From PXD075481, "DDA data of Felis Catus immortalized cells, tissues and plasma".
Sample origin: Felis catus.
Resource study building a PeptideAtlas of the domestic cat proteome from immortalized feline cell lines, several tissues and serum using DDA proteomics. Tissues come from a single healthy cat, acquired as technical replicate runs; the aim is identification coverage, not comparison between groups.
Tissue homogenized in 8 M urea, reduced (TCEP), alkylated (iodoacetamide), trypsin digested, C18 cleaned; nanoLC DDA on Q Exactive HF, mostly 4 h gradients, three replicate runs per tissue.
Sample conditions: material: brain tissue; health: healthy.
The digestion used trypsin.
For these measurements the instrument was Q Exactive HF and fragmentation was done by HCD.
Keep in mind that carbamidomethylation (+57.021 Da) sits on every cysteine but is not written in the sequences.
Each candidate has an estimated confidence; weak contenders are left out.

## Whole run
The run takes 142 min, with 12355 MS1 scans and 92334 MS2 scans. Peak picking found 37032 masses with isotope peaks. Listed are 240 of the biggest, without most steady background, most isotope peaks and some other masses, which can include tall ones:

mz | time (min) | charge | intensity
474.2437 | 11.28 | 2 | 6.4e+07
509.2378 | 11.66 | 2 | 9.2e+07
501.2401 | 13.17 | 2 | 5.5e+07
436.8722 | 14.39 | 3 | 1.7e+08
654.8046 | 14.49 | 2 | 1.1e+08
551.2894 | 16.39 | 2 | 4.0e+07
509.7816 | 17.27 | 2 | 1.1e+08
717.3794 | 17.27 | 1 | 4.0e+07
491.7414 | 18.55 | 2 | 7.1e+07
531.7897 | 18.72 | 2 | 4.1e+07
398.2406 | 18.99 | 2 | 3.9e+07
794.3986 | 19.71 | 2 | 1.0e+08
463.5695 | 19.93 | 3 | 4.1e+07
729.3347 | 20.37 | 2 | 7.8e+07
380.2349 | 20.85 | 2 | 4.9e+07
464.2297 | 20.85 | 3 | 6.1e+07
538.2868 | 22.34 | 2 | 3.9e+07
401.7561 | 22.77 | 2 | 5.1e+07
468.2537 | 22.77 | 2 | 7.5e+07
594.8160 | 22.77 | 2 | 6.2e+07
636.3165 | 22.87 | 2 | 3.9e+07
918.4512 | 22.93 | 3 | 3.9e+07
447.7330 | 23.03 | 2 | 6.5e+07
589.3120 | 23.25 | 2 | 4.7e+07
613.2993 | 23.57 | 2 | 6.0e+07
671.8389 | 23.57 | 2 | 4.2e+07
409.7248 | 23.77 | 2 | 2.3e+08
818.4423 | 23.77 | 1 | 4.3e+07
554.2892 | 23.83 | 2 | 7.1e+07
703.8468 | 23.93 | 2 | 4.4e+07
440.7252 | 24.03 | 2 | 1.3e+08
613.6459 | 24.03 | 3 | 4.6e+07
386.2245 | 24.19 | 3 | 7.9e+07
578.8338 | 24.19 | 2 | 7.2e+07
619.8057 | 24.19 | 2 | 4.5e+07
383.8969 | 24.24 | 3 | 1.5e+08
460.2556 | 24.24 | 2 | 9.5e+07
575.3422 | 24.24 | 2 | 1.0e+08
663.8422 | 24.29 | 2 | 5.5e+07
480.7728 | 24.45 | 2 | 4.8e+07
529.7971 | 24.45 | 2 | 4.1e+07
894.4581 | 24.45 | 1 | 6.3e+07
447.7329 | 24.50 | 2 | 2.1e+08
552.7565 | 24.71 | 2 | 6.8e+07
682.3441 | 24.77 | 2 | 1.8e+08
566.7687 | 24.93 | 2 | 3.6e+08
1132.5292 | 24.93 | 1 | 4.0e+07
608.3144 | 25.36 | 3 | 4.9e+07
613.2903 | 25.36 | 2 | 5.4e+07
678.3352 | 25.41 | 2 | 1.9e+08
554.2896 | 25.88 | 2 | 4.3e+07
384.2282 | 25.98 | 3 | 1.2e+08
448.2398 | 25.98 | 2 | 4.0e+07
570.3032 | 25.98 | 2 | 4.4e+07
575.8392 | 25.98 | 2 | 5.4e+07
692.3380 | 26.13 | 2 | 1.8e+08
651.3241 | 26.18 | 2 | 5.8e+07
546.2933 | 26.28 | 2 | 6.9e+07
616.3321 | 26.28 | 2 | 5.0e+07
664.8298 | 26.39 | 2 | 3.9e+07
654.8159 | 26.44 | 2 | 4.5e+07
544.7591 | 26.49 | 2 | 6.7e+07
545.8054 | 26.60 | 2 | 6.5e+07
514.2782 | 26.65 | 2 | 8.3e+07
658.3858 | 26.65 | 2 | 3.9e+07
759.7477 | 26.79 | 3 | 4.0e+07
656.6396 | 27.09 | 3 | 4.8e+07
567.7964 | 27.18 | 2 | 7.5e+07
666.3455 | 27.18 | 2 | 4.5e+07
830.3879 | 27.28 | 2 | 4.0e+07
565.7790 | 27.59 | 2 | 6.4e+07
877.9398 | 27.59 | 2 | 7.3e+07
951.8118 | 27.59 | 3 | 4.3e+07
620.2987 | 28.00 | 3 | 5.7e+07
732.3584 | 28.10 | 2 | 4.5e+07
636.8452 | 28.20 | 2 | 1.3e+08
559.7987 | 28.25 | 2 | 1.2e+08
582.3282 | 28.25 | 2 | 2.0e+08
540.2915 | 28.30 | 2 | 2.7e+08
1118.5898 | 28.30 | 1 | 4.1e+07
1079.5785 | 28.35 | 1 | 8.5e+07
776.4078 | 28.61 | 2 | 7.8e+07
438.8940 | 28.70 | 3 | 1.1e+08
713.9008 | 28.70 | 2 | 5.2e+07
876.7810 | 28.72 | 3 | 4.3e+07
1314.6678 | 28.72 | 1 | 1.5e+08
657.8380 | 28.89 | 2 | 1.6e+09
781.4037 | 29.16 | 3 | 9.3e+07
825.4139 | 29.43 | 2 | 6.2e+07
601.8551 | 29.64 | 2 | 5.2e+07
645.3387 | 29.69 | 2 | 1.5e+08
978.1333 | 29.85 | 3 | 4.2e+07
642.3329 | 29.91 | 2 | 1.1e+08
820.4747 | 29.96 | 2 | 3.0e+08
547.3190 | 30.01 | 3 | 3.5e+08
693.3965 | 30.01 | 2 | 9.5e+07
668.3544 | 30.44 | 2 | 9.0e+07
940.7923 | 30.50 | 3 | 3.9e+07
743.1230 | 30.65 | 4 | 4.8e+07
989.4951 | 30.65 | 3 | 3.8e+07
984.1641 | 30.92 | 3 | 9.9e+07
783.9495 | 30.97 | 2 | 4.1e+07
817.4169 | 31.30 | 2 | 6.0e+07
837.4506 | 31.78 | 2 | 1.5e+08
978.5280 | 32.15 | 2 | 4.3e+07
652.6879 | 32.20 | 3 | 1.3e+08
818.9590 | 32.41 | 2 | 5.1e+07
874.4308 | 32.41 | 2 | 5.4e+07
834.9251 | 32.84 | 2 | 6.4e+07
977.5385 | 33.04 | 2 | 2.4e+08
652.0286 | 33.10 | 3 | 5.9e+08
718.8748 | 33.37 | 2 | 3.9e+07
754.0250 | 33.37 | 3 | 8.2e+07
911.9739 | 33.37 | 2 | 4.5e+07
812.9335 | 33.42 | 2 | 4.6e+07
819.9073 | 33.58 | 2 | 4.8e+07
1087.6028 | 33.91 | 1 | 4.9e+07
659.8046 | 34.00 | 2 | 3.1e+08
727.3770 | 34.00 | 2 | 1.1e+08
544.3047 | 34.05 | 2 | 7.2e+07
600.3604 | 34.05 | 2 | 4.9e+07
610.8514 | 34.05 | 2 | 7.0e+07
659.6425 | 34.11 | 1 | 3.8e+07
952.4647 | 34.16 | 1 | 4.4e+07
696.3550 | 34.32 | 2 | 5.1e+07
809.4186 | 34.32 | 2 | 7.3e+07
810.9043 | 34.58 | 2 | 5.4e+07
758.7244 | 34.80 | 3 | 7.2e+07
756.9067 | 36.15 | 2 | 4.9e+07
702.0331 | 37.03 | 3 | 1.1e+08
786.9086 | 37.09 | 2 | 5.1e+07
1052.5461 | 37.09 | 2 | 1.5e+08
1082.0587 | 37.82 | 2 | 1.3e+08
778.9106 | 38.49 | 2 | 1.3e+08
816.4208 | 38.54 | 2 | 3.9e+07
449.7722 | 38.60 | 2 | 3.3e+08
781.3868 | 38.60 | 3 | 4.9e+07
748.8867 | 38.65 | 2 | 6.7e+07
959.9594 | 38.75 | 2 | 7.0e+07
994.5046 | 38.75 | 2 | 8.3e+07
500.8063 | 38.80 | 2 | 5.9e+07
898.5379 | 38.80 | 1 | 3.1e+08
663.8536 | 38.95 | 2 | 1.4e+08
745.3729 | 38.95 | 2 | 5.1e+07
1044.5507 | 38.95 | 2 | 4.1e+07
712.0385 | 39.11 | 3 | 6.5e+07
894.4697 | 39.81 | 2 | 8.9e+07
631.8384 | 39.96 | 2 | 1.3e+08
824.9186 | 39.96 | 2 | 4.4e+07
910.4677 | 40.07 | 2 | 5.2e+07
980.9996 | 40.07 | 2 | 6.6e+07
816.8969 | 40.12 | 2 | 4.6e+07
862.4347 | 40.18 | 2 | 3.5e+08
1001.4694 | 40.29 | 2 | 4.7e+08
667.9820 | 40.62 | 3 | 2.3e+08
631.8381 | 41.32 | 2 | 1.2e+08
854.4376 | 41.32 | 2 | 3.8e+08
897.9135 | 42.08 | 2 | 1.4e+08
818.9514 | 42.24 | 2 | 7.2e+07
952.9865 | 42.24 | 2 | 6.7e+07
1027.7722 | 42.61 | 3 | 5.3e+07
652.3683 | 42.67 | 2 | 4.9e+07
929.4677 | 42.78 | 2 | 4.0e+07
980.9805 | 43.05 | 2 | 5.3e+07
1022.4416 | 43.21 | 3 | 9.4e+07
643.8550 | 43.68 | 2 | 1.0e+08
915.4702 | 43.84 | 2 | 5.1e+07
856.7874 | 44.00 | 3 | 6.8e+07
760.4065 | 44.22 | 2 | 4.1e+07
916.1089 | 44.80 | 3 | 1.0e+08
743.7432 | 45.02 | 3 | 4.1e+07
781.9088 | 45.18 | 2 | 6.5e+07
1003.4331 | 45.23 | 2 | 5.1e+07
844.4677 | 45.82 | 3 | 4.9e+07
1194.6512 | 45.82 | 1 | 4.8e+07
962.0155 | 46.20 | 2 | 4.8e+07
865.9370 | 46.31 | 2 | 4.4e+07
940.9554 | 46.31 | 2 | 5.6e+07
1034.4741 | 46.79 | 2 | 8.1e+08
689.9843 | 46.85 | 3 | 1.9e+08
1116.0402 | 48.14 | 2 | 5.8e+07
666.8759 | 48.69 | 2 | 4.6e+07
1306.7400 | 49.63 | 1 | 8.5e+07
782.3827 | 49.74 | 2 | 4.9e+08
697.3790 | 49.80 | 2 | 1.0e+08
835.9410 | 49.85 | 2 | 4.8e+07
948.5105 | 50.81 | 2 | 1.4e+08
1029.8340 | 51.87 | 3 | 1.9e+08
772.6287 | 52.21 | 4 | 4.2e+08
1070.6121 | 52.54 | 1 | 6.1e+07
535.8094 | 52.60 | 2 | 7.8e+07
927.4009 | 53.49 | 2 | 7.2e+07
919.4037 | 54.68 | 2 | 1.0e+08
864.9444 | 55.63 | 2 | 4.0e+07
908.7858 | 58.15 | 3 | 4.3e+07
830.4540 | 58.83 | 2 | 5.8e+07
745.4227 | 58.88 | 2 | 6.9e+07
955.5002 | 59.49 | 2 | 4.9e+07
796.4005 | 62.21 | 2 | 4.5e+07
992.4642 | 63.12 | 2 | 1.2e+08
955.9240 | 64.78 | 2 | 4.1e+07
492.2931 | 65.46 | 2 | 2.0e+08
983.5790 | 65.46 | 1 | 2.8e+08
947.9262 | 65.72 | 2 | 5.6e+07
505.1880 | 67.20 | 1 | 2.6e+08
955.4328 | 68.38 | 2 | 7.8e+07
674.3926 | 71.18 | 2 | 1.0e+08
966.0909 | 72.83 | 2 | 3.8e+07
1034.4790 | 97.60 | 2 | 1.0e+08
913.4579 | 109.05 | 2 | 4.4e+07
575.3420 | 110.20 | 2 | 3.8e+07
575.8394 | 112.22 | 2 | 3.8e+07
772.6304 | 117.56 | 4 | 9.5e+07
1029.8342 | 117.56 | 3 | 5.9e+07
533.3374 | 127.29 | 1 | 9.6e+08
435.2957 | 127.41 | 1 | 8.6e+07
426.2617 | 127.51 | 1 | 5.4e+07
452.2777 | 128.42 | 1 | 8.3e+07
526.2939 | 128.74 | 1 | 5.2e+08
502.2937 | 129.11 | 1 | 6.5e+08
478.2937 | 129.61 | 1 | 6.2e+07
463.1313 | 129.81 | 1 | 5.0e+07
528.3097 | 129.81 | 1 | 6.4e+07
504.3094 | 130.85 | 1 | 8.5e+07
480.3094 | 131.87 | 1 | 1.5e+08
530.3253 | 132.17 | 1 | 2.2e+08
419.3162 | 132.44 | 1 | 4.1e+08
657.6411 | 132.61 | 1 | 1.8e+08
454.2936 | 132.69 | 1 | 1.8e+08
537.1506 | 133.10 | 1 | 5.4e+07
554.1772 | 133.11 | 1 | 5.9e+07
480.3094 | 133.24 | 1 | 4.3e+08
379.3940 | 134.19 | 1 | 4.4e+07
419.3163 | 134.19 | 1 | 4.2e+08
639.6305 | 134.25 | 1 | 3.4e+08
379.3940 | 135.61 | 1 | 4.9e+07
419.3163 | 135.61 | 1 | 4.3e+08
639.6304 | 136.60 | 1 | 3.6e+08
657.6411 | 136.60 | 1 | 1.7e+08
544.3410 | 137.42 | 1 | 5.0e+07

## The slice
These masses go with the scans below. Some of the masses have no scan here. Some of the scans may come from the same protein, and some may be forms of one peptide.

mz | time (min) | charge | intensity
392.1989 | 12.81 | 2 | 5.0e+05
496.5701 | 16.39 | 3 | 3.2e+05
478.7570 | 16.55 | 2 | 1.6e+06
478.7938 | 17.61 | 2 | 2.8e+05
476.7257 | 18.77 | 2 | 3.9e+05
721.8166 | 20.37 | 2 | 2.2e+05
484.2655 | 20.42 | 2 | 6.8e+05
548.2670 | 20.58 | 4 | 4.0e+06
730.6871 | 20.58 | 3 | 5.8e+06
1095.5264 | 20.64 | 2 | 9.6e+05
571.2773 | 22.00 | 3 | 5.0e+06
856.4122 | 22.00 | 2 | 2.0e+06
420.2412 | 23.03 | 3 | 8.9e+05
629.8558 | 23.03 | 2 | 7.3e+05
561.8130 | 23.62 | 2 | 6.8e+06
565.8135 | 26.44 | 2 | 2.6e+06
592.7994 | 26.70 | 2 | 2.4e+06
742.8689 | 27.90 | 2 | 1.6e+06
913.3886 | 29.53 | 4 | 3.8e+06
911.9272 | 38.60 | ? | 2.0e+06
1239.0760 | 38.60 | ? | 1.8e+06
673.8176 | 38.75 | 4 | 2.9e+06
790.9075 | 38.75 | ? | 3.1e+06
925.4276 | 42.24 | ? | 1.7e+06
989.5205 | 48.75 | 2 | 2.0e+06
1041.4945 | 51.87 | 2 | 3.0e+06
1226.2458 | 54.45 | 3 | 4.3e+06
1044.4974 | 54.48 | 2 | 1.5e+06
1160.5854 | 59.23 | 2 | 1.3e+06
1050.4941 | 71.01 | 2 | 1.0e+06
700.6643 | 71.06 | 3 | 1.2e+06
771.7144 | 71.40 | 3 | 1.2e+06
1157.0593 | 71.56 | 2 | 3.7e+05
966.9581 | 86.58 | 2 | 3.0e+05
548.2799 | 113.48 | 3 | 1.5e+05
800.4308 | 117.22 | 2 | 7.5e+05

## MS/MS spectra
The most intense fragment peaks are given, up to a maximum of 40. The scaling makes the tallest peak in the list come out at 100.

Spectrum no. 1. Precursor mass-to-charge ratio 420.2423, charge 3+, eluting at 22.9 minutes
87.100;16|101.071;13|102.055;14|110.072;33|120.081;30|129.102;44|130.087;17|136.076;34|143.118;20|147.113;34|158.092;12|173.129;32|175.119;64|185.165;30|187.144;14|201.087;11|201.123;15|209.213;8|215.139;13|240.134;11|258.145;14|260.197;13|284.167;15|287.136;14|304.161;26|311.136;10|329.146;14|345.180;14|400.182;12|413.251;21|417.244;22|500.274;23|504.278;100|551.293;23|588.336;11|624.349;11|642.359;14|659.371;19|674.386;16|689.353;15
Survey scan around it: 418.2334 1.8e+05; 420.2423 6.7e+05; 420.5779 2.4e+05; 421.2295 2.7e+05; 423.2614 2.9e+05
Peak assignments: 175.119 y1+ +R | 304.161 y2+ +E | 417.244 y3+ +I | 504.278 y4+ +S | 674.386 y6+ +GI | 413.251 b4+ | 642.359 b7+ +ATG | 158.092 y1-NH3+ | 287.136 y2-NH3+ | 284.167 b6-H2O++ | 624.349 b7-H2O+ | 240.134 int(GIS-H2O) | 258.145 int(GIS) | 102.055 imm(E)
Peptide: KANVATGISIER, probability 99%
From: Vitellogenin domain-containing protein (APOB, A0ABI7X5H2)

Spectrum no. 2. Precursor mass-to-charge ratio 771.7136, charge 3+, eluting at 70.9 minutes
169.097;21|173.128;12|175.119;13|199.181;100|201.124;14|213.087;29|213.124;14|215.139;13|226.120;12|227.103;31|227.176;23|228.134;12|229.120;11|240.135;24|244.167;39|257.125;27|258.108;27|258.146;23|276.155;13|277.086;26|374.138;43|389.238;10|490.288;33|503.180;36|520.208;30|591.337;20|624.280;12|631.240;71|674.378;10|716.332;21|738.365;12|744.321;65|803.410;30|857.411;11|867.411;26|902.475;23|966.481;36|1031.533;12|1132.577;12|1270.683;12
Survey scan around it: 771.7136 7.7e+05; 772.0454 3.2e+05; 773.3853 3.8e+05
Peak assignments: 276.155 y2+ +EK | 389.238 y3+ +L | 490.288 y4+ +T | 591.337 y5+ +T | 738.365 y6+ +M(ox) | 867.411 y7+ +E | 966.481 y8+ +V | 227.176 b2+ +LI | 857.411 b7+ | 258.146 y2-H2O+ | 803.410 y7-CH4SO+ | 1132.577 y10-CH4SO+ | 199.181 a2+ | 374.138 int(PEM(ox)) | 503.180 int(PEM(ox)E) | 631.240 int(PEM(ox)EQ) | 744.321 int(PEM(ox)EQI)
Peptide: LIPEM(ox)EQIFTEVEM(ox)TTLEK, probability 99%
From: Hypoxia up-regulated protein 1 (HYOU1, A0ABI7ZPE1)

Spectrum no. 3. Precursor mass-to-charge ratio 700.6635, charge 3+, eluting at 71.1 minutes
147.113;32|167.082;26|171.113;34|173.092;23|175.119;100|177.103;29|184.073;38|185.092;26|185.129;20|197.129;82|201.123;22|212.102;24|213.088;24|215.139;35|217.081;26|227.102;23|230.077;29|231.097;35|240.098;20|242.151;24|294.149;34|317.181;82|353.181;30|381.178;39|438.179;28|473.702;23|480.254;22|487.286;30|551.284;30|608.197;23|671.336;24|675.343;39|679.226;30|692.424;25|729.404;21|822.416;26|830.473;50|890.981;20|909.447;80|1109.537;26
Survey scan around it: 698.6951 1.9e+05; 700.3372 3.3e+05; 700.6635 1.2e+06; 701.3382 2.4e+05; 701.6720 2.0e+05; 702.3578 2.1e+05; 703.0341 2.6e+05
Peak assignments: 147.113 y1+ +K | 294.149 y2+ +M(ox) | 381.178 y3+ +S | 480.254 y4+ +V | 551.284 y5+ +A | 217.081 b2+ +SE | 608.197 b5+ +M(ox)ED | 679.226 b6+ +A | 317.181 y3-CH4SO+ | 487.286 y5-CH4SO+
Peptide: SEM(ox)EDALTAITEELAVSM(ox)K, probability 90%
From: Neurofilament medium polypeptide (NEFM, A0ABI7YX24)

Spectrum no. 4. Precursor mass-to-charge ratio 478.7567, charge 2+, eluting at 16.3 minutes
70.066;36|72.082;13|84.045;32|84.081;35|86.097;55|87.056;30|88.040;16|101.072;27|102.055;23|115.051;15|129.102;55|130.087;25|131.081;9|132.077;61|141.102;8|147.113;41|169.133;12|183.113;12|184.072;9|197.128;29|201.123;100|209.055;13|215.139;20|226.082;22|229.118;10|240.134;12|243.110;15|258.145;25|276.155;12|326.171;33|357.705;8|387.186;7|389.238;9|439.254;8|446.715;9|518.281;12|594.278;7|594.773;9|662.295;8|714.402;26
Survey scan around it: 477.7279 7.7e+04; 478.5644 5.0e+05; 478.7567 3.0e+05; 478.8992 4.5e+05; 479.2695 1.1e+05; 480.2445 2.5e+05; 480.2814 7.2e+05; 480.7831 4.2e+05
Peak assignments: 147.113 y1+ +K | 276.155 y2+ +E | 389.238 y3+ +I | 518.281 y4+ +E | 714.402 y6+ +PV | 357.705 y6++ | 243.110 b2+ +NQ | 129.102 y1-H2O+ | 130.087 y1-NH3+ | 258.145 y2-H2O+ | 226.082 b2-NH3+ | 87.056 a1+ | 326.171 int(PVE) | 439.254 int(PVEI) | 70.066 imm(P) | 72.082 imm(V) | 84.045 imm(E-H2O) | 84.081 imm(K-NH3) | 86.097 imm(L/I) | 101.072 imm(Q) | 102.055 imm(E)
Peptide: NQPVEIEK, probability 99%
From: Haptoglobin (E3UTY9)

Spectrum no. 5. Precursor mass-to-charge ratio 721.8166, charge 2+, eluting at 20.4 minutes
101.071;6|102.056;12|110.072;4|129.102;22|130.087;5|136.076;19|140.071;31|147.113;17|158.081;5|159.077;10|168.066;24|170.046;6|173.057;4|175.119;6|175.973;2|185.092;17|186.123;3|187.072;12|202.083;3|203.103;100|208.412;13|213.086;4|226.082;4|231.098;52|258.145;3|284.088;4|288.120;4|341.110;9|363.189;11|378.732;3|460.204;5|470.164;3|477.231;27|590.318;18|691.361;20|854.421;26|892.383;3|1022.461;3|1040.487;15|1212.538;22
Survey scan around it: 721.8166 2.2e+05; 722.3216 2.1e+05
Peak assignments: 147.113 y1+ +K | 363.189 y3+ +SE | 477.231 y4+ +N | 590.318 y5+ +L | 691.361 y6+ +T | 854.421 y7+ +Y | 1040.487 y9+ +GE | 1212.538 y11+ +GD | 231.098 b2+ +TE | 288.120 b3+ +G | 129.102 y1-H2O+ | 130.087 y1-NH3+ | 258.145 y2-H2O+ | 460.204 y4-NH3+ | 213.086 b2-H2O+ | 203.103 a2+ | 159.077 int(EG-CO) | 173.057 int(GD) | 187.072 int(EG) | 202.083 int(NS) | 102.056 imm(E) | 136.076 imm(Y)
Peptide: TEGDGEYTLNSEK, probability 99%
From: Haptoglobin (E3UTY9)

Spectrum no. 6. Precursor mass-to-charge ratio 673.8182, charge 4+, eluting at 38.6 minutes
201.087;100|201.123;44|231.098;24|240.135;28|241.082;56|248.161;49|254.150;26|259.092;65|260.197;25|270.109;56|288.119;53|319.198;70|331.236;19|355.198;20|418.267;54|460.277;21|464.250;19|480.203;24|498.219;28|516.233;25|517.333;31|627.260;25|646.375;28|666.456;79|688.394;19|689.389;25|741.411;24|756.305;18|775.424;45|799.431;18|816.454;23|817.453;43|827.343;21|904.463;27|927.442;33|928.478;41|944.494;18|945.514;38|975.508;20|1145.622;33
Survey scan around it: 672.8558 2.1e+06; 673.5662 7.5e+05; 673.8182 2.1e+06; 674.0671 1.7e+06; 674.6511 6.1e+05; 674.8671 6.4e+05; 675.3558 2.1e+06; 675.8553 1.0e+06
Peak assignments: 248.161 y2+ +TK | 319.198 y3+ +A | 418.267 y4+ +V | 517.333 y5+ +V | 646.375 y6+ +E | 775.424 y7+ +E | 904.463 y8+ +E | 975.508 y9+ +A | 259.092 b2+ +EE | 516.233 b4+ +KE | 201.123 y4-NH3++ | 241.082 b2-H2O+ | 498.219 b4-H2O+ | 627.260 b5-H2O+ | 756.305 b6-H2O+ | 827.343 b7-H2O+ | 231.098 a2+ | 201.087 int(EA)
Peptide: EEKEEEAVEKEEEQAEEEVVATK picked at isotope +1, probability 85%
From: Neurofilament medium polypeptide (NEFM, A0ABI7YX24)

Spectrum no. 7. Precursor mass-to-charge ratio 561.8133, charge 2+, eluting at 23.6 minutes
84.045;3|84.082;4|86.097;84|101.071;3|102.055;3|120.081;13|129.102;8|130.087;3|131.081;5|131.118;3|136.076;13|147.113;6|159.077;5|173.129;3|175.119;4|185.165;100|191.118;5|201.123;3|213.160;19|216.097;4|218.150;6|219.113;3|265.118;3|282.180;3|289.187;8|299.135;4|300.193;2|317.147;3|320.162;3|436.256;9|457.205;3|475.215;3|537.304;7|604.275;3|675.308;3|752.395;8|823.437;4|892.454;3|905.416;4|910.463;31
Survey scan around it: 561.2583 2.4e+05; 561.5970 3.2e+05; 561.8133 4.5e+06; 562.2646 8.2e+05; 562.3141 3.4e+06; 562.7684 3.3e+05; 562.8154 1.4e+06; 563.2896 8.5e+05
Peak assignments: 147.113 y1+ +K | 218.150 y2+ +A | 289.187 y3+ +A | 436.256 y4+ +F | 537.304 y5+ +T | 752.395 y7+ +SQ | 823.437 y8+ +A | 910.463 y9+ +S | 213.160 b2+ +VI | 300.193 b3+ +S | 129.102 y1-H2O+ | 130.087 y1-NH3+ | 201.123 y2-NH3+ | 892.454 y9-H2O+ | 282.180 b3-H2O+ | 185.165 a2+ | 131.081 int(SA-CO) | 159.077 int(SA) | 191.118 int(FA-CO) | 216.097 int(SQ) | 219.113 int(FA) | 299.135 int(SQT-H2O) | 317.147 int(SQT) | 320.162 int(TFA) | 84.045 imm(Q-NH3) | 84.082 imm(K-NH3) | 86.097 imm(L/I) | 101.071 imm(Q) | 120.081 imm(F)
Peptide: VISASQTFAAK, probability 99%
From: Phospholipid/glycerol acyltransferase domain-containing protein (AGPAT5, A0ABI7VVJ4)

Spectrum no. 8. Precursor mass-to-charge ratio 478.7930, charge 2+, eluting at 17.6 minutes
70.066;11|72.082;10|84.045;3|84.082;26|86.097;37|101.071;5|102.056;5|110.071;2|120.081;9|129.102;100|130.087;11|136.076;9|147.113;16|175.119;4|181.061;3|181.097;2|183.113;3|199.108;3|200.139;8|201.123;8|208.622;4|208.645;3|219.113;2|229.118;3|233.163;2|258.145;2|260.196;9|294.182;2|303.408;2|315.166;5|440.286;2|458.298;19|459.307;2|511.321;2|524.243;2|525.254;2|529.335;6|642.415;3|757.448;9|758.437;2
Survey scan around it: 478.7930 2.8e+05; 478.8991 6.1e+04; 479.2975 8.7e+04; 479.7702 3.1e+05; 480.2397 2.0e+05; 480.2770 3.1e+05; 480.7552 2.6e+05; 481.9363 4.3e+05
Peak assignments: 147.113 y1+ +K | 260.196 y2+ +L | 458.298 y4+ +PT | 529.335 y5+ +A | 642.415 y6+ +I | 757.448 y7+ +D | 200.139 b2+ +AK | 315.166 b3+ +D | 129.102 y1-H2O+ | 130.087 y1-NH3+ | 440.286 y4-H2O+ | 511.321 y5-H2O+ | 183.113 b2-NH3+ | 70.066 imm(P) | 84.082 imm(K-NH3) | 86.097 imm(L/I)
Peptide: AKDIAPTLK, probability 99%
From: Haptoglobin (E3UTY9)

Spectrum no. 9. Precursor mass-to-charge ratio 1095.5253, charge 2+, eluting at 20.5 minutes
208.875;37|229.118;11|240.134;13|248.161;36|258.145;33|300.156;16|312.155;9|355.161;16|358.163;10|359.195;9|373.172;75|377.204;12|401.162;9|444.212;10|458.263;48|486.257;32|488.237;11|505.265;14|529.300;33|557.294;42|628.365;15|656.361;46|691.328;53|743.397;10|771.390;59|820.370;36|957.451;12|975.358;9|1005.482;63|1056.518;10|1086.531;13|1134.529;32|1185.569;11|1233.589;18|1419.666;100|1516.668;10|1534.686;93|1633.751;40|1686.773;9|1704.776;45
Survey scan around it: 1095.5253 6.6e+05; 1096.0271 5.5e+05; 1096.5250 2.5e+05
Peak assignments: 248.161 y2+ +TK | 377.204 y3+ +E | 505.265 y4+ +Q | 691.328 y6+ +GE | 820.370 y7+ +E | 1005.482 y9+ +GK | 1134.529 y10+ +E | 1233.589 y11+ +V | 1419.666 y13+ +GE | 1534.686 y14+ +N(deam) | 1633.751 y15+ +V | 1704.776 y16+ +A | 258.145 b2+ +KE | 373.172 b3+ +D | 486.257 b4+ +I | 557.294 b5+ +A | 656.361 b6+ +V | 771.390 b7+ +N(deam) | 957.451 b9+ +GE | 1056.518 b10+ +V | 1185.569 b11+ +E | 359.195 y3-H2O+ | 488.237 y4-NH3+ | 1516.668 y14-H2O+ | 1686.773 y16-H2O+ | 240.134 b2-H2O+ | 355.161 b3-H2O+ | 458.263 a4+ | 529.300 a5+ | 628.365 a6+ | 743.397 a7+ | 1086.531 precursor-H2O++ | 229.118 int(DI) | 300.156 int(DIA) | 358.163 int(EDI) | 444.212 int(EGKE)
Peptide: KEDIAVN(deam)GEVEGKEGEQETK, probability 99%
From: Neurofilament medium polypeptide (NEFM, A0ABI7YX24)

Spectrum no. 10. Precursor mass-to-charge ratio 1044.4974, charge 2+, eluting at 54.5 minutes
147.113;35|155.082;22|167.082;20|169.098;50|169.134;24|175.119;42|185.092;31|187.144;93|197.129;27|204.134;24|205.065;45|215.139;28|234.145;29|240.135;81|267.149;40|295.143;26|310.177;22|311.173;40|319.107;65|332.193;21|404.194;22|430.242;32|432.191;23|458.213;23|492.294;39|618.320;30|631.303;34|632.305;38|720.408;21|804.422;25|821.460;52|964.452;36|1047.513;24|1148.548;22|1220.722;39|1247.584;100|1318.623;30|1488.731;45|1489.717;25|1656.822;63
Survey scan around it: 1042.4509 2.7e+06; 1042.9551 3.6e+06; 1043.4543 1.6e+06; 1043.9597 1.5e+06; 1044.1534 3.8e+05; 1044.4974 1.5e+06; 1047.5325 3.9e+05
Peak assignments: 175.119 y1+ +R | 492.294 y4+ +AFV | 720.408 y6+ +LD | 1047.513 y9+ +PDD | 1148.548 y10+ +T | 1488.731 y14+ | 1656.822 y16+ +PA | 205.065 b2+ +GM(ox) | 319.107 b3+ +N | 432.191 b4+ +L | 404.194 a4+
Peptide: GM(ox)NLPAPSGVTPDDLDAFVR, probability 90%
From: C2 domain-containing protein (CC2D1B, A0ABI7YW08)

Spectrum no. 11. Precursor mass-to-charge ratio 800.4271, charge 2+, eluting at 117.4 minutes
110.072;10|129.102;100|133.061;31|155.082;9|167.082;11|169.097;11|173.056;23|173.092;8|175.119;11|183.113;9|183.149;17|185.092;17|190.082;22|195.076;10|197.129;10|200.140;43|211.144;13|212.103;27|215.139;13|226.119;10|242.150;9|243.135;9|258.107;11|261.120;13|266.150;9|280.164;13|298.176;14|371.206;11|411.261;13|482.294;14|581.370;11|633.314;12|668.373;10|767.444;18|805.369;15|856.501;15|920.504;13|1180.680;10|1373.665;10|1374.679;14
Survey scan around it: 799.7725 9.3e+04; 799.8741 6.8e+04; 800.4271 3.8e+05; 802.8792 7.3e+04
Peak assignments: 133.061 y1+ +N | 190.082 y2+ +G | 261.120 y3+ +A | 197.129 b2+ +VP | 581.370 b6+ | 767.444 b7+ +W | 173.056 y2-NH3+ | 266.150 b3-H2O+ | 280.164 int(PSI-H2O) | 298.176 int(PSI) | 371.206 int(LAW) | 411.261 int(PSIL) | 482.294 int(PSILA) | 668.373 int(PSILAW)
Peptide: VPSILAWIQETTAGN, probability 90%
From: Haptoglobin (E3UTY9)

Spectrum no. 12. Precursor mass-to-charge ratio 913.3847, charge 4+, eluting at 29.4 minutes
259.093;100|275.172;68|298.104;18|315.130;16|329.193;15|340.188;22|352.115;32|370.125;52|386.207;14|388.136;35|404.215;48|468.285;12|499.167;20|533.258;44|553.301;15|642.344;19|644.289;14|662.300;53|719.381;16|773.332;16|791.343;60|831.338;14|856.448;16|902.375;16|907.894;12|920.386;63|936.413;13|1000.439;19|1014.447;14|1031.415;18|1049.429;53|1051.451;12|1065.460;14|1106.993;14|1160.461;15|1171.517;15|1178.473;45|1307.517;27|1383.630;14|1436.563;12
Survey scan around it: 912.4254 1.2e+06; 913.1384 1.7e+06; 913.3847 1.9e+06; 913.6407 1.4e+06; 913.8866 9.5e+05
Peak assignments: 275.172 y3+ +GAK | 404.215 y4+ +E | 533.258 y5+ +E | 662.300 y6+ +E | 791.343 y7+ +E | 920.386 y8+ +E | 1049.429 y9+ +E | 1178.473 y10+ +E | 1307.517 y11+ +E | 1436.563 y12+ +E | 553.301 b6+ | 1383.630 b13+ | 1014.447 b18++ | 1106.993 b20++ +GQ | 1171.517 b21++ +E | 386.207 y4-H2O+ | 644.289 y6-H2O+ | 773.332 y7-H2O+ | 902.375 y8-H2O+ | 1031.415 y9-H2O+ | 1160.461 y10-H2O+ | 259.093 int(EE) | 315.130 int(EGQ) | 340.188 int(PEL) | 370.125 int(EEE-H2O) | 388.136 int(EEE) | 468.285 int(PELK)
Peptide: AAAPELKEEEEGEKEEEEGQEEEEEEEEEGAK picked at isotope +2, probability 90%
From: Neurofilament medium polypeptide (NEFM, A0ABI7YX24)

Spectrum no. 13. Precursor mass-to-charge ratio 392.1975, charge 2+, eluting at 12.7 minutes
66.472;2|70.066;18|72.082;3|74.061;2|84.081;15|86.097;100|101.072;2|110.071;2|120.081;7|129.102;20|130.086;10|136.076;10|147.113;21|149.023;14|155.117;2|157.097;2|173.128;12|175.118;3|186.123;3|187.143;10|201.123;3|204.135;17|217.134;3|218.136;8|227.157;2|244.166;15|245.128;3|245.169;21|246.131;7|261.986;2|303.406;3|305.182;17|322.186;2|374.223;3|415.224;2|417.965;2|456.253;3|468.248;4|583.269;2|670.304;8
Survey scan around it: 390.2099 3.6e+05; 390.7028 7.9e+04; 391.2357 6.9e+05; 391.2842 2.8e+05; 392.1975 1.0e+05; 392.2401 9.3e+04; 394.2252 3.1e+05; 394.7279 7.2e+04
Peak assignments: 147.113 y1+ +K | 204.135 y2+ +G | 305.182 y3+ +T | 468.248 y4+ +Y | 583.269 y5+ +D | 670.304 y6+ +S | 201.123 b2+ +LS | 129.102 y1-H2O+ | 130.086 y1-NH3+ | 186.123 y2-H2O+ | 173.128 a2+ | 74.061 imm(T) | 84.081 imm(K-NH3) | 86.097 imm(L/I) | 136.076 imm(Y)
Peptide: LSDYTGK, probability 99%
From: Peroxiredoxin-2 (PRDX2, A0ABI8ARQ5)

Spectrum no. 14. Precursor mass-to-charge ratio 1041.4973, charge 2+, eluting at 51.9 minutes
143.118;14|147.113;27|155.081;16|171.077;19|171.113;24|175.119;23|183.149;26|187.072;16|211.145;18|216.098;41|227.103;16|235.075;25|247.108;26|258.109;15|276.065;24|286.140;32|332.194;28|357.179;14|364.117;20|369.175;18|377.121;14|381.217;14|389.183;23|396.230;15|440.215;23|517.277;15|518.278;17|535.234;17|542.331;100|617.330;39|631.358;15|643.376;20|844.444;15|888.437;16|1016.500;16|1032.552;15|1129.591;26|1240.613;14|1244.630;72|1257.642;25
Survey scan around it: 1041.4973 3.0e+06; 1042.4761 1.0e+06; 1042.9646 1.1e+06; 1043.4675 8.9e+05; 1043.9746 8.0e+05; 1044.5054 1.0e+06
Peak assignments: 147.113 y1+ +K | 332.194 y3+ +GQ | 542.331 y5+ +PI | 643.376 y6+ +T | 1032.552 y10+ | 1244.630 y12+ +PD | 216.098 b2+ +NT
Peptide: NTDCFSLPDFGNATPIGQK, probability 90%
From: Sushi domain-containing protein (CFH, A0ABI7ZF47)

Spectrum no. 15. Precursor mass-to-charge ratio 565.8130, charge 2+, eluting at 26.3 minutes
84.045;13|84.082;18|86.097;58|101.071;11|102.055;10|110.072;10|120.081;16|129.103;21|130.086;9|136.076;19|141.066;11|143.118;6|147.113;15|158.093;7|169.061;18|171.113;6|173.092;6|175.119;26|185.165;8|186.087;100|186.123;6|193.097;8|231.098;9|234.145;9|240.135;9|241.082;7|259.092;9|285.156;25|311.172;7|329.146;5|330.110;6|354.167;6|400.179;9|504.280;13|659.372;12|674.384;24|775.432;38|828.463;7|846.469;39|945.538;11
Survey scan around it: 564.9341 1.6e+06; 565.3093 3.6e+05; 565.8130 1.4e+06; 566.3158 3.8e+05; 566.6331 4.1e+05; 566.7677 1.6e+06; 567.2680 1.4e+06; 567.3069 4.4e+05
Against scan 1, the neutral mass is about 128.09 Da lighter. Recurring here: that scan's y1+, y4+ and y6+. Shifted by that mass: scan 1's b4+ to 285.156 (b3+ here).
Peak assignments: 175.119 y1+ +R | 504.280 y4+ +SIE | 674.384 y6+ +GI | 775.432 y7+ +T | 846.469 y8+ +A | 945.538 y9+ +V | 186.087 b2+ +AN | 285.156 b3+ +V | 828.463 y8-H2O+ | 169.061 b2-NH3+ | 158.093 a2+ | 143.118 int(VA-CO) | 171.113 int(VA) | 173.092 int(AT) | 84.045 imm(E-H2O) | 86.097 imm(L/I) | 102.055 imm(E)
Peptide: ANVATGISIER, probability 99%
From: Vitellogenin domain-containing protein (APOB, A0ABI7X5H2)

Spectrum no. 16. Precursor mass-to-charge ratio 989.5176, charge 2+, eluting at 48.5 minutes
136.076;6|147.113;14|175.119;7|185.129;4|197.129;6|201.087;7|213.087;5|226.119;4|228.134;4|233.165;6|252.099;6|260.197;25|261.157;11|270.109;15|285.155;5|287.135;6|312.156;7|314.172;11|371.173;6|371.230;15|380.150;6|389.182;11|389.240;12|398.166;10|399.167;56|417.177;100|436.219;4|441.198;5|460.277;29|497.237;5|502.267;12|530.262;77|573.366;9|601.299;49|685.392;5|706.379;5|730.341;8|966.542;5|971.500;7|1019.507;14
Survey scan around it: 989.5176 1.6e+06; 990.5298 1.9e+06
Peak assignments: 147.113 y1+ +K | 706.379 y6+ | 1019.507 y9+ +PES | 228.134 b3+ +GAV | 285.155 b4+ +G | 136.076 imm(Y)
Peptide: GAVGLSDVM(ox)IPESPEAYVK, probability 60%
From: KASH domain-containing protein (SYNE1, A0ABI7Y5U7), if the peptide is right

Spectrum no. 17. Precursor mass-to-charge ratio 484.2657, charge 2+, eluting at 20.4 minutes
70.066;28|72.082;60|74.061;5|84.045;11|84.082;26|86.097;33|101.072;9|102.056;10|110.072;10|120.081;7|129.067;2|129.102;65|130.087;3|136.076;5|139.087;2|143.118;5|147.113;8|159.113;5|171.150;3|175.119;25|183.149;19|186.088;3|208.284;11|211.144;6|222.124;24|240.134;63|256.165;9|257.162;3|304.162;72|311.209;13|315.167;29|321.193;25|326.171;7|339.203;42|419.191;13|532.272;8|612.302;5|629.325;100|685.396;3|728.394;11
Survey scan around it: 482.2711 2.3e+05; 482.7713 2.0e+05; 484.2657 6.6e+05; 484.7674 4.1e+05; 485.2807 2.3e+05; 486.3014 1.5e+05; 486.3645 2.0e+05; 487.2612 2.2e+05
Peak assignments: 175.119 y1+ +R | 304.162 y2+ +E | 419.191 y3+ +D | 532.272 y4+ +I | 629.325 y5+ +P | 315.167 y5++ | 728.394 y6+ +V | 240.134 b2+ +(pyro)-QK | 339.203 b3+ +V | 612.302 y5-NH3+ | 222.124 b2-H2O+ | 321.193 b3-H2O+ | 84.045 a1+ | 311.209 a3+ | 183.149 int(PI-CO) | 211.144 int(PI) | 326.171 int(PID) | 70.066 imm(P) | 72.082 imm(V) | 84.082 imm(K-NH3) | 86.097 imm(L/I) | 101.072 imm(Q) | 102.056 imm(E)
Peptide: (pyro)-QKVPIDER, probability 99%
From: Haptoglobin (E3UTY9)

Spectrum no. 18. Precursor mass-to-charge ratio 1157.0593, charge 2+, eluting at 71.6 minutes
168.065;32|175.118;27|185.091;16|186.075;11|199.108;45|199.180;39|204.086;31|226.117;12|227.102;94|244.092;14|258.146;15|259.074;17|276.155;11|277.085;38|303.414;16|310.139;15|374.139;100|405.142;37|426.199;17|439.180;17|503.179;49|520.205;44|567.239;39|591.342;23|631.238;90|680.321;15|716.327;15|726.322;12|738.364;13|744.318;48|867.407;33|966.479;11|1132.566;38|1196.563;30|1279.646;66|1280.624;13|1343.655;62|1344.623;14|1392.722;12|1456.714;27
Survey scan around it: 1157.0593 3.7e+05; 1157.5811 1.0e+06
The same neutral mass as scan 2, at another charge. The peaks in common include scan 2's y2+, y6+, y7+ and y8+.
Peak assignments: 276.155 y2+ +EK | 738.364 y6+ | 867.407 y7+ +E | 966.479 y8+ +V | 1196.563 y10+ +TE | 1456.714 y12+ +IF | 258.146 y2-H2O+ | 1132.566 y10-CH4SO+ | 1392.722 y12-CH4SO+ | 199.180 a2+ | 374.139 int(PEM(ox)) | 405.142 int(M(ox)EQ) | 503.179 int(PEM(ox)E) | 631.238 int(PEM(ox)EQ) | 744.318 int(PEM(ox)EQI)
Peptide: LIPEM(ox)EQIFTEVEM(ox)TTLEK, probability 90%
From: Hypoxia up-regulated protein 1 (HYOU1, A0ABI7ZPE1)

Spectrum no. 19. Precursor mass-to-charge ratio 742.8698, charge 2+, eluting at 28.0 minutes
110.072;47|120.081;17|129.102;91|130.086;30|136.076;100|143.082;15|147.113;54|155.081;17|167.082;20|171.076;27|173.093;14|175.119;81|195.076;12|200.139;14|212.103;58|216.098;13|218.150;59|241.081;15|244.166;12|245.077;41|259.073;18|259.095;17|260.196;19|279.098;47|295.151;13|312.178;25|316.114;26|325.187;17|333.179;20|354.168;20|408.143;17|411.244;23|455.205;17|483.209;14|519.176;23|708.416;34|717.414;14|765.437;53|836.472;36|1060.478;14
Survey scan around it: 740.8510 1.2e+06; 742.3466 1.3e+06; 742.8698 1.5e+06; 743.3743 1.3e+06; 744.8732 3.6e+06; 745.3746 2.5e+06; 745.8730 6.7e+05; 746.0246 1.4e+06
Peak assignments: 147.113 y1+ +K | 218.150 y2+ +A | 333.179 y3+ +D | 717.414 y7+ | 259.073 b2+ +(pyro)-QM(ox) | 129.102 y1-H2O+ | 130.086 y1-NH3+ | 200.139 y2-H2O+ | 195.076 b2-CH4SO+ | 110.072 imm(H)
Peptide: (pyro)-QM(ox)LTASHTLAVDAK, probability 90%
From: non-specific protein-tyrosine kinase (PTK2B, A0ABI7YF56)

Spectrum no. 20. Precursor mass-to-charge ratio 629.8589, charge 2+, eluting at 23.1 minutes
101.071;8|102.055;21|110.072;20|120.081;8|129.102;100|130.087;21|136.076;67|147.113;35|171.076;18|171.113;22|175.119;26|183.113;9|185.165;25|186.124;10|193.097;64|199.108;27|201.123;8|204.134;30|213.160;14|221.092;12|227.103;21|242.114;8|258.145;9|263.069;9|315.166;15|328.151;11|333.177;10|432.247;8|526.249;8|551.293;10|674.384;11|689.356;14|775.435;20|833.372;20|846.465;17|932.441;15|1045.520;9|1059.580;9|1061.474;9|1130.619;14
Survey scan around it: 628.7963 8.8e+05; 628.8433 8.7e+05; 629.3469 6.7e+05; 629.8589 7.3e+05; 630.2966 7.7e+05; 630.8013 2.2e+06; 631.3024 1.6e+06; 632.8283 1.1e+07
Relative to scan 15, the neutral mass is about 128.09 Da heavier. The peaks in common include scan 15's y1+, y6+, y7+ and y8+.
Peak assignments: 175.119 y1+ +R | 674.384 y6+ | 775.435 y7+ +T | 846.465 y8+ +A | 1059.580 y10+ +NV | 1130.619 y11+ +A | 183.113 b2-NH3+ | 102.055 imm(E)
Peptide: KANVATGISIER, probability 90%
From: Vitellogenin domain-containing protein (APOB, A0ABI7X5H2)
Looks chimeric with: TPEVSGYSYEK, 2+, precursor 630.30. Ions: 147.113 y1+ | 199.108 b2+ | 328.151 b3+ | 526.249 y4+ | 833.372 y7+ | 932.441 y8+ | 1061.474 y9+

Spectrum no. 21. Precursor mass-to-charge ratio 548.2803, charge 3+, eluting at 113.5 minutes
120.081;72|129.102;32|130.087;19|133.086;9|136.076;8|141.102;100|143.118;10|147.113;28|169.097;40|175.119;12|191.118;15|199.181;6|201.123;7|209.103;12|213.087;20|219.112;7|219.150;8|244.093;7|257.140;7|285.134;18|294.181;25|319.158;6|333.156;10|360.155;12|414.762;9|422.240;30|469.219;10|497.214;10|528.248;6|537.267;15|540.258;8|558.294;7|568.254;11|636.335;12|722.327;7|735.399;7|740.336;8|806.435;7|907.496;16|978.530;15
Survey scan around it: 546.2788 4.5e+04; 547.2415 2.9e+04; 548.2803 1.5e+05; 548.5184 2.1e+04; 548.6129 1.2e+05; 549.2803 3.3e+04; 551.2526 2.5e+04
Peak assignments: 147.113 y1+ +K | 294.181 y2+ +F | 422.240 y4+ +GA | 537.267 y5+ +D | 636.335 y6+ +V | 735.399 y7+ +V | 806.435 y8+ +A | 907.496 y9+ +T | 978.530 y10+ +A | 558.294 y11++ +H | 169.097 b2+ +PA | 528.248 b5+ +PDF | 333.156 b6++ +H | 129.102 y1-H2O+ | 130.087 y1-NH3+ | 141.102 a2+ | 191.118 int(AF-CO) | 209.103 int(HA) | 213.087 int(PD) | 219.112 int(AF) | 244.093 int(DGA) | 257.140 int(FH-CO) | 285.134 int(FH) | 360.155 int(PDF) | 497.214 int(PDFH) | 568.254 int(PDFHA) | 120.081 imm(F)
Peptide: PAPDFHATAVVDGAFK, probability 99%
From: Peroxiredoxin-2 (PRDX2, A0ABI8ARQ5)

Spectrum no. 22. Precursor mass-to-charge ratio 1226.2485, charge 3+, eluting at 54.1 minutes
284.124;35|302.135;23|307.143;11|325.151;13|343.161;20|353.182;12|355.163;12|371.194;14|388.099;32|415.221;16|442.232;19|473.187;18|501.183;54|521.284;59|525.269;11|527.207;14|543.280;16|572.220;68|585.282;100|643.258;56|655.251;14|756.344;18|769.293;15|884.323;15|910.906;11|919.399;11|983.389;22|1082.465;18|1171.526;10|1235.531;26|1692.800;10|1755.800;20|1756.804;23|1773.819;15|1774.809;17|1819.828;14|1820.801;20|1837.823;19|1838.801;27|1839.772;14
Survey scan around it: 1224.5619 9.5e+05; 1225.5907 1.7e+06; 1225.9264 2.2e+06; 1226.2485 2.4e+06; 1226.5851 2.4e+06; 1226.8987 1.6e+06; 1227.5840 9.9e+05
Peak assignments: none
Peptide: unassigned

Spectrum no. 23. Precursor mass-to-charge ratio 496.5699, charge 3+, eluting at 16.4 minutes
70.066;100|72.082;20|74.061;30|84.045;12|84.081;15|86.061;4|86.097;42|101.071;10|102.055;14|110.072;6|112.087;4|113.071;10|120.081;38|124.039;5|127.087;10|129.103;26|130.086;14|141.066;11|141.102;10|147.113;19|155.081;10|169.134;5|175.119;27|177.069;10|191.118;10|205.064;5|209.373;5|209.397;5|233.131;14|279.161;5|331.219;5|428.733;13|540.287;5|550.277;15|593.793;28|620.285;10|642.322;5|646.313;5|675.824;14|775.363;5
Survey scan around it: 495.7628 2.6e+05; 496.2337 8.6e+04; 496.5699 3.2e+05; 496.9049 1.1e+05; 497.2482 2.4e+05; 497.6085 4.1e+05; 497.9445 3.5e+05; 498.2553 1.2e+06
Peak assignments: 175.119 y1+ +R | 331.219 y2+ +R | 279.161 y4++ +PE | 428.733 y7++ +GLE | 550.277 y10++ +GGE | 593.793 y11++ +S | 642.322 y12++ +P | 205.064 b2+ +M(ox)G | 540.287 y4-NH3+ | 141.066 b2-CH4SO+ | 177.069 a2+ | 127.087 int(GP-CO) | 155.081 int(GP) | 70.066 imm(P) | 84.045 imm(E-H2O) | 86.097 imm(L/I) | 102.055 imm(E) | 112.087 imm(R-NH3)
Peptide: M(ox)GPSGGEGLEPERR, probability 99%
From: LIM and SH3 domain protein 1 (LASP1, A0ABI8AEI0)

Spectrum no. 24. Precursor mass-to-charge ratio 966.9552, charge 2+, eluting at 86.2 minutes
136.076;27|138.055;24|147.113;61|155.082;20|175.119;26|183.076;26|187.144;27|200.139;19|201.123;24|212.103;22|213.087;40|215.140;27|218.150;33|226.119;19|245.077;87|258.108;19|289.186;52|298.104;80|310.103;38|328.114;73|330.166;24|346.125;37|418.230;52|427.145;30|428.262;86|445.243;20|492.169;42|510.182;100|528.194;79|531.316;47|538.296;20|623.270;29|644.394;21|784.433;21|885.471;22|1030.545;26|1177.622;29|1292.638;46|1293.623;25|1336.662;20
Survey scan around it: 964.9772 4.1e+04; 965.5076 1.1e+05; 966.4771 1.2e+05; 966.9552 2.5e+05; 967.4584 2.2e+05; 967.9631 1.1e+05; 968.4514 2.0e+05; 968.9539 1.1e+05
Peak assignments: 147.113 y1+ +K | 218.150 y2+ +A | 289.186 y3+ +A | 418.230 y4+ +E | 531.316 y5+ +L | 644.394 y6+ +I | 1030.545 y9+ +EEQ | 1177.622 y10+ +F | 1292.638 y11+ +D | 183.076 b2+ +(pyro)-QA | 298.104 b3+ +D | 427.145 b4+ +E | 528.194 b5+ +T | 200.139 y2-H2O+ | 201.123 y2-NH3+ | 510.182 b5-H2O+ | 623.270 b6-H2O+ | 155.082 a2+ | 187.144 int(TL-CO) | 215.140 int(TL) | 245.077 int(DE) | 258.108 int(EQ) | 328.114 int(DET-H2O) | 330.166 int(TLD) | 346.125 int(DET)
Peptide: (pyro)-QADETLDFEEQILEAAK, probability 99%
From: Talin 2 (TLN2, A0ABI7ZL41)

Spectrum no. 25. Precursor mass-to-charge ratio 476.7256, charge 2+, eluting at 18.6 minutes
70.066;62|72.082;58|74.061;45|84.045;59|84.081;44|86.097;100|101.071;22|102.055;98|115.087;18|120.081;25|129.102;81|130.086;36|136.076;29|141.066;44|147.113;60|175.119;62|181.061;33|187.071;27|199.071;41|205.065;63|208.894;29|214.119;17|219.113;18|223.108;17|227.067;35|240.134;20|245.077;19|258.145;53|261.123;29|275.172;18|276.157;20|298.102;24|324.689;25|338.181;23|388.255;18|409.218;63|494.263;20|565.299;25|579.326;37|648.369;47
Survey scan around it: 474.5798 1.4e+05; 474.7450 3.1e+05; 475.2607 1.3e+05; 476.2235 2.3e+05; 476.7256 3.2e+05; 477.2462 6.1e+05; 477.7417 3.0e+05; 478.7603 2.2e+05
Peak assignments: 175.119 y1+ +R | 338.181 y2+ +Y | 409.218 y3+ +A | 579.326 y5+ +GI | 245.077 b2+ +ED | 227.067 b2-H2O+ | 102.055 a1+ | 84.045 imm(E-H2O) | 86.097 imm(L/I) | 136.076 imm(Y)
Peptide: EDEGIAYR, probability 90%
From: Peroxiredoxin-2 (PRDX2, A0ABI8ARQ5)

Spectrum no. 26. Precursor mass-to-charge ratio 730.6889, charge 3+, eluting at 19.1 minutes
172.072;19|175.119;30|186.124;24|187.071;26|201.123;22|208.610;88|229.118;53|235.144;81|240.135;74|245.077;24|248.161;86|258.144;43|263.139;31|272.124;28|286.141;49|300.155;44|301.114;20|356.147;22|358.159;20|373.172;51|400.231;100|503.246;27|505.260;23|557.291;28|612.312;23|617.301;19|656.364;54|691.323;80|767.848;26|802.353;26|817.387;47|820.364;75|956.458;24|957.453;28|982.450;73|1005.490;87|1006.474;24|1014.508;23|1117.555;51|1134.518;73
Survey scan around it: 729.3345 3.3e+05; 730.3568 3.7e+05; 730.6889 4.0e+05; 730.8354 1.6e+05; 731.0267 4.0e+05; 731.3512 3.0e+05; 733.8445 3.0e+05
Same neutral mass as scan 9, in a different charge state. Recurring here: scan 9's b6+, b9+, y2+, y4+, y6+, y7+, y9+ and y10+.
Peak assignments: 248.161 y2+ +TK | 505.260 y4+ +QE | 691.323 y6+ +GE | 820.364 y7+ +E | 1005.490 y9+ +GK | 503.246 y9++ | 1134.518 y10+ +E | 617.301 y11++ +V | 767.848 y14++ +N(deam)GE | 817.387 y15++ +V | 258.144 b2+ +KE | 373.172 b3+ +D | 557.291 b5+ +IA | 656.364 b6+ +V | 957.453 b9+ +N(deam)GE | 802.353 y7-H2O+ | 240.135 b2-H2O+ | 356.147 b3-NH3+ | 186.124 int(GK) | 187.071 int(GE) | 201.123 int(DI-CO) | 229.118 int(DI) | 245.077 int(ED) | 272.124 int(VN(deam)G) | 286.141 int(AVN(deam)) | 300.155 int(DIA) | 358.159 int(EDI)
Peptide: KEDIAVN(deam)GEVEGKEGEQETK, probability 90%
From: Neurofilament medium polypeptide (NEFM, A0ABI7YX24)

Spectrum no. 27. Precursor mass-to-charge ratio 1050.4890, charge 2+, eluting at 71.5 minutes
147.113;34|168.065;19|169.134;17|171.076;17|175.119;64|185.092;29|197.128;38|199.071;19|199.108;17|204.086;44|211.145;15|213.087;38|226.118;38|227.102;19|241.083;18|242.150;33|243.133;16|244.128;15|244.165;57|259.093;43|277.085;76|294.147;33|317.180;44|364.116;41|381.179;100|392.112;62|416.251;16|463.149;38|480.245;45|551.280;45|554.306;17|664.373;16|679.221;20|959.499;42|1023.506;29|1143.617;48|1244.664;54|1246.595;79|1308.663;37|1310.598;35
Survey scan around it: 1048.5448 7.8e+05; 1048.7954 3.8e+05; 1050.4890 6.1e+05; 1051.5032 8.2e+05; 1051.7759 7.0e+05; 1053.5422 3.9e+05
The same neutral mass as scan 3, in a different charge state and at about the same time. Shared peaks include scan 3's b6+, y1+, y2+, y3+, y4+ and y5+.
Peak assignments: 147.113 y1+ +K | 294.147 y2+ +M(ox) | 381.179 y3+ +S | 480.245 y4+ +V | 551.280 y5+ +A | 664.373 y6+ +L | 1023.506 y9+ +TEE | 1308.663 y12+ +TAI | 364.116 b3+ +SEM(ox) | 679.221 b6+ +EDA | 317.180 y3-CH4SO+ | 416.251 y4-CH4SO+ | 959.499 y9-CH4SO+ | 1143.617 y11-CH4SO+ | 1244.664 y12-CH4SO+ | 199.071 b2-H2O+ | 392.112 int(M(ox)ED) | 463.149 int(M(ox)EDA)
Peptide: SEM(ox)EDALTAITEELAVSM(ox)K, probability 99%
From: Neurofilament medium polypeptide (NEFM, A0ABI7YX24)

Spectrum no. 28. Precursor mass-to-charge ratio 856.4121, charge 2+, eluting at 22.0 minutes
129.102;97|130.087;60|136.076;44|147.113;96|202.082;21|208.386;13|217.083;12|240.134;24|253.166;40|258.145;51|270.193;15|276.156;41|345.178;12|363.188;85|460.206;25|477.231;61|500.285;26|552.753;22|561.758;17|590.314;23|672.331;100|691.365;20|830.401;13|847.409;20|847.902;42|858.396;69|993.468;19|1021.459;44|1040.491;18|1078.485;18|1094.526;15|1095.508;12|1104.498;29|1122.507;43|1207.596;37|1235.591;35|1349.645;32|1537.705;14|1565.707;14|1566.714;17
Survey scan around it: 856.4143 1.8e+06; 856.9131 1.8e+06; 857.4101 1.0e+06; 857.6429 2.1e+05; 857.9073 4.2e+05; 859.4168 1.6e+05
Relative to scan 5, this peptide measures about 269.19 Da heavier. Shared peaks include that scan's y1+, y3+, y4+, y5+, y6+ and y9+. Shifted by that mass: that scan's b2+ to 500.285 (b4+ here).
Peak assignments: 147.113 y1+ +K | 276.156 y2+ +E | 363.188 y3+ +S | 477.231 y4+ +N | 590.314 y5+ +L | 691.365 y6+ +T | 1040.491 y9+ +GEY | 270.193 b2+ +LR | 500.285 b4+ +TE | 672.331 b6+ +GD | 858.396 b8+ +GE | 1021.459 b9+ +Y | 1122.507 b10+ +T | 561.758 b10++ | 1235.591 b11+ +L | 1349.645 b12+ +N | 1565.707 b14+ +SE | 129.102 y1-H2O+ | 130.087 y1-NH3+ | 258.145 y2-H2O+ | 345.178 y3-H2O+ | 460.206 y4-NH3+ | 253.166 b2-NH3+ | 1104.498 b10-H2O+ | 552.753 b10-H2O++ | 830.401 a8+ | 993.468 a9+ | 1207.596 a11+ | 1537.705 a14+ | 847.409 precursor-H2O++ | 847.902 precursor-NH3++ | 202.082 int(NS) | 217.083 int(SE) | 136.076 imm(Y) | 1566.714 b14+ iso1
Peptide: LRTEGDGEYTLNSEK, probability 99%
From: Haptoglobin (E3UTY9)

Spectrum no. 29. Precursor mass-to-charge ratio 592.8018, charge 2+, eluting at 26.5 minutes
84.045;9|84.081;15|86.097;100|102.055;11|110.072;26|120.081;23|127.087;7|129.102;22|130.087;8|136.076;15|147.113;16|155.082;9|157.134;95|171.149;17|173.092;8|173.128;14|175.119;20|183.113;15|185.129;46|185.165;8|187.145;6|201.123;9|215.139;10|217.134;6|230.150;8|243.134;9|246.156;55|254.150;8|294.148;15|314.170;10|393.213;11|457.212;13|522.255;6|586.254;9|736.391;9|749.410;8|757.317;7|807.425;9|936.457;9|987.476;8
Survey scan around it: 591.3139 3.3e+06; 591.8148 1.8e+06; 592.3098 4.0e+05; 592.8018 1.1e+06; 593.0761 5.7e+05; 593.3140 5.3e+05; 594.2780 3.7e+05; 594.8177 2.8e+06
Peak assignments: 147.113 y1+ +K | 294.148 y2+ +M(ox) | 457.212 y3+ +Y | 586.254 y4+ +E | 185.129 b2+ +AL | 314.170 b3+ +E | 129.102 y1-H2O+ | 130.087 y1-NH3+ | 230.150 y2-CH4SO+ | 393.213 y3-CH4SO+ | 522.255 y4-CH4SO+ | 736.391 y6-CH4SO+ | 807.425 y7-CH4SO+ | 157.134 a2+ | 155.082 int(AT-H2O) | 173.092 int(AT) | 187.145 int(TI-CO) | 215.139 int(TI) | 243.134 int(LE) | 84.045 imm(E-H2O) | 84.081 imm(K-NH3) | 86.097 imm(L/I) | 102.055 imm(E) | 136.076 imm(Y)
Peptide: ALEATIEYM(ox)K, probability 99%
From: Talin 2 (TLN2, A0ABI7ZL41)

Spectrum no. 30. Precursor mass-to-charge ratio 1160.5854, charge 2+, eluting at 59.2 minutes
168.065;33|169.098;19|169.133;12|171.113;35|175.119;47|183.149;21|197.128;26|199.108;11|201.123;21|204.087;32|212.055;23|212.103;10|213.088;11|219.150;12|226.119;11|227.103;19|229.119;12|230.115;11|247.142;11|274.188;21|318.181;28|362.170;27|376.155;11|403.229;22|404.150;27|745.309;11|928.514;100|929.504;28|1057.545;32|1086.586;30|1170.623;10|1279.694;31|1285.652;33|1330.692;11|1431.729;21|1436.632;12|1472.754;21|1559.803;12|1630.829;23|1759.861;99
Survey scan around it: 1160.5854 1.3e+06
Peak assignments: 175.119 y1+ +R | 1330.692 y12+ | 1431.729 y13+ +T | 1559.803 y14+ +Q | 1630.829 y15+ +A
Peptide: VM(ox)QDSLAQTTQLAEESIGNIR, probability 90%
From: ATP binding cassette subfamily B member 10 (ABCB10, A0ABI7YQ43)

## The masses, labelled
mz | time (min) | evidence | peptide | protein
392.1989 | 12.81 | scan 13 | LSDYTGK | PRDX2
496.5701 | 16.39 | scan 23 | M(ox)GPSGGEGLEPERR | LASP1
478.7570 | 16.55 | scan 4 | NQPVEIEK | Haptoglobin (E3UTY9)
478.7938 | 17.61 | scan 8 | AKDIAPTLK | Haptoglobin (E3UTY9)
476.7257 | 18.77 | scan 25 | EDEGIAYR | PRDX2
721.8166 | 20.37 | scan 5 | TEGDGEYTLNSEK | Haptoglobin (E3UTY9)
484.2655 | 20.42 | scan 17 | (pyro)-QKVPIDER | Haptoglobin (E3UTY9)
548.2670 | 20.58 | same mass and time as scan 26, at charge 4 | KEDIAVN(deam)GEVEGKEGEQETK | NEFM
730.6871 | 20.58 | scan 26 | KEDIAVN(deam)GEVEGKEGEQETK | NEFM
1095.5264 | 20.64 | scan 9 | KEDIAVN(deam)GEVEGKEGEQETK | NEFM
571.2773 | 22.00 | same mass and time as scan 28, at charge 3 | LRTEGDGEYTLNSEK | Haptoglobin (E3UTY9)
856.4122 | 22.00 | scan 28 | LRTEGDGEYTLNSEK | Haptoglobin (E3UTY9)
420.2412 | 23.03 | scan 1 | KANVATGISIER | APOB
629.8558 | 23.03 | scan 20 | KANVATGISIER | APOB
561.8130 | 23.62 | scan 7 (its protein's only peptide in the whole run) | VISASQTFAAK | AGPAT5 (rests on one peptide)
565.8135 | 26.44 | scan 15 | ANVATGISIER | APOB
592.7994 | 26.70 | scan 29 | ALEATIEYM(ox)K | TLN2
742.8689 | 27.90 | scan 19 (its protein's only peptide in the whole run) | (pyro)-QM(ox)LTASHTLAVDAK | PTK2B (rests on one peptide)
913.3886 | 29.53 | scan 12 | AAAPELKEEEEGEKEEEEGQEEEEEEEEEGAK picked at isotope +2 | NEFM
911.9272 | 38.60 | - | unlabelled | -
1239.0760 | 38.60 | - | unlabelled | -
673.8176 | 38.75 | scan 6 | EEKEEEAVEKEEEQAEEEVVATK picked at isotope +1 | NEFM
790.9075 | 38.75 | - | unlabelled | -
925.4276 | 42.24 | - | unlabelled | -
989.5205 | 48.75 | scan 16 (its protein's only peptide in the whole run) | GAVGLSDVM(ox)IPESPEAYVK (uncertain) | SYNE1, if the peptide is right (rests on one peptide)
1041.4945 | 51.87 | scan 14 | NTDCFSLPDFGNATPIGQK | CFH
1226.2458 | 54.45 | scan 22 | unlabelled | -
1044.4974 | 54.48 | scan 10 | GM(ox)NLPAPSGVTPDDLDAFVR | CC2D1B
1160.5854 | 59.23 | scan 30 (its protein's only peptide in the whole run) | VM(ox)QDSLAQTTQLAEESIGNIR | ABCB10 (rests on one peptide)
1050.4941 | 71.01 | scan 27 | SEM(ox)EDALTAITEELAVSM(ox)K | NEFM
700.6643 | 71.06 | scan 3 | SEM(ox)EDALTAITEELAVSM(ox)K | NEFM
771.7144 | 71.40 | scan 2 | LIPEM(ox)EQIFTEVEM(ox)TTLEK | HYOU1
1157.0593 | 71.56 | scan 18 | LIPEM(ox)EQIFTEVEM(ox)TTLEK | HYOU1
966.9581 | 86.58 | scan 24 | (pyro)-QADETLDFEEQILEAAK | TLN2
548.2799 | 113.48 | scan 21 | PAPDFHATAVVDGAFK | PRDX2
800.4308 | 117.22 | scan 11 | VPSILAWIQETTAGN | Haptoglobin (E3UTY9)

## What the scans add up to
- Scans 1, 15 and 20: 2 peptides of Vitellogenin domain-containing protein (APOB, A0ABI7X5H2). These scans cover residues 191-202 of its 4441 residues.
- Scans 3, 6, 9, 12, 26 and 27: 4 peptides of Neurofilament medium polypeptide (NEFM, A0ABI7YX24). These scans cover residues 468-509, 515-546 and 743-762 of its 861 residues.
- Scans 4, 5, 8, 11, 17 and 28: 6 peptides of Haptoglobin (E3UTY9). These scans cover residues 58-72, 155-163, 169-176, 195-202 and 333-347 of its 347 residues.
- Scans 13, 21 and 25: 3 peptides of Peroxiredoxin-2 (PRDX2, A0ABI8ARQ5). These scans cover residues 11-26, 30-36 and 120-127 of its 198 residues.
- Scans 24 and 29: 2 peptides of Talin 2 (TLN2, A0ABI7ZL41). These scans cover residues 2146-2155 and 2335-2351 of its 2557 residues.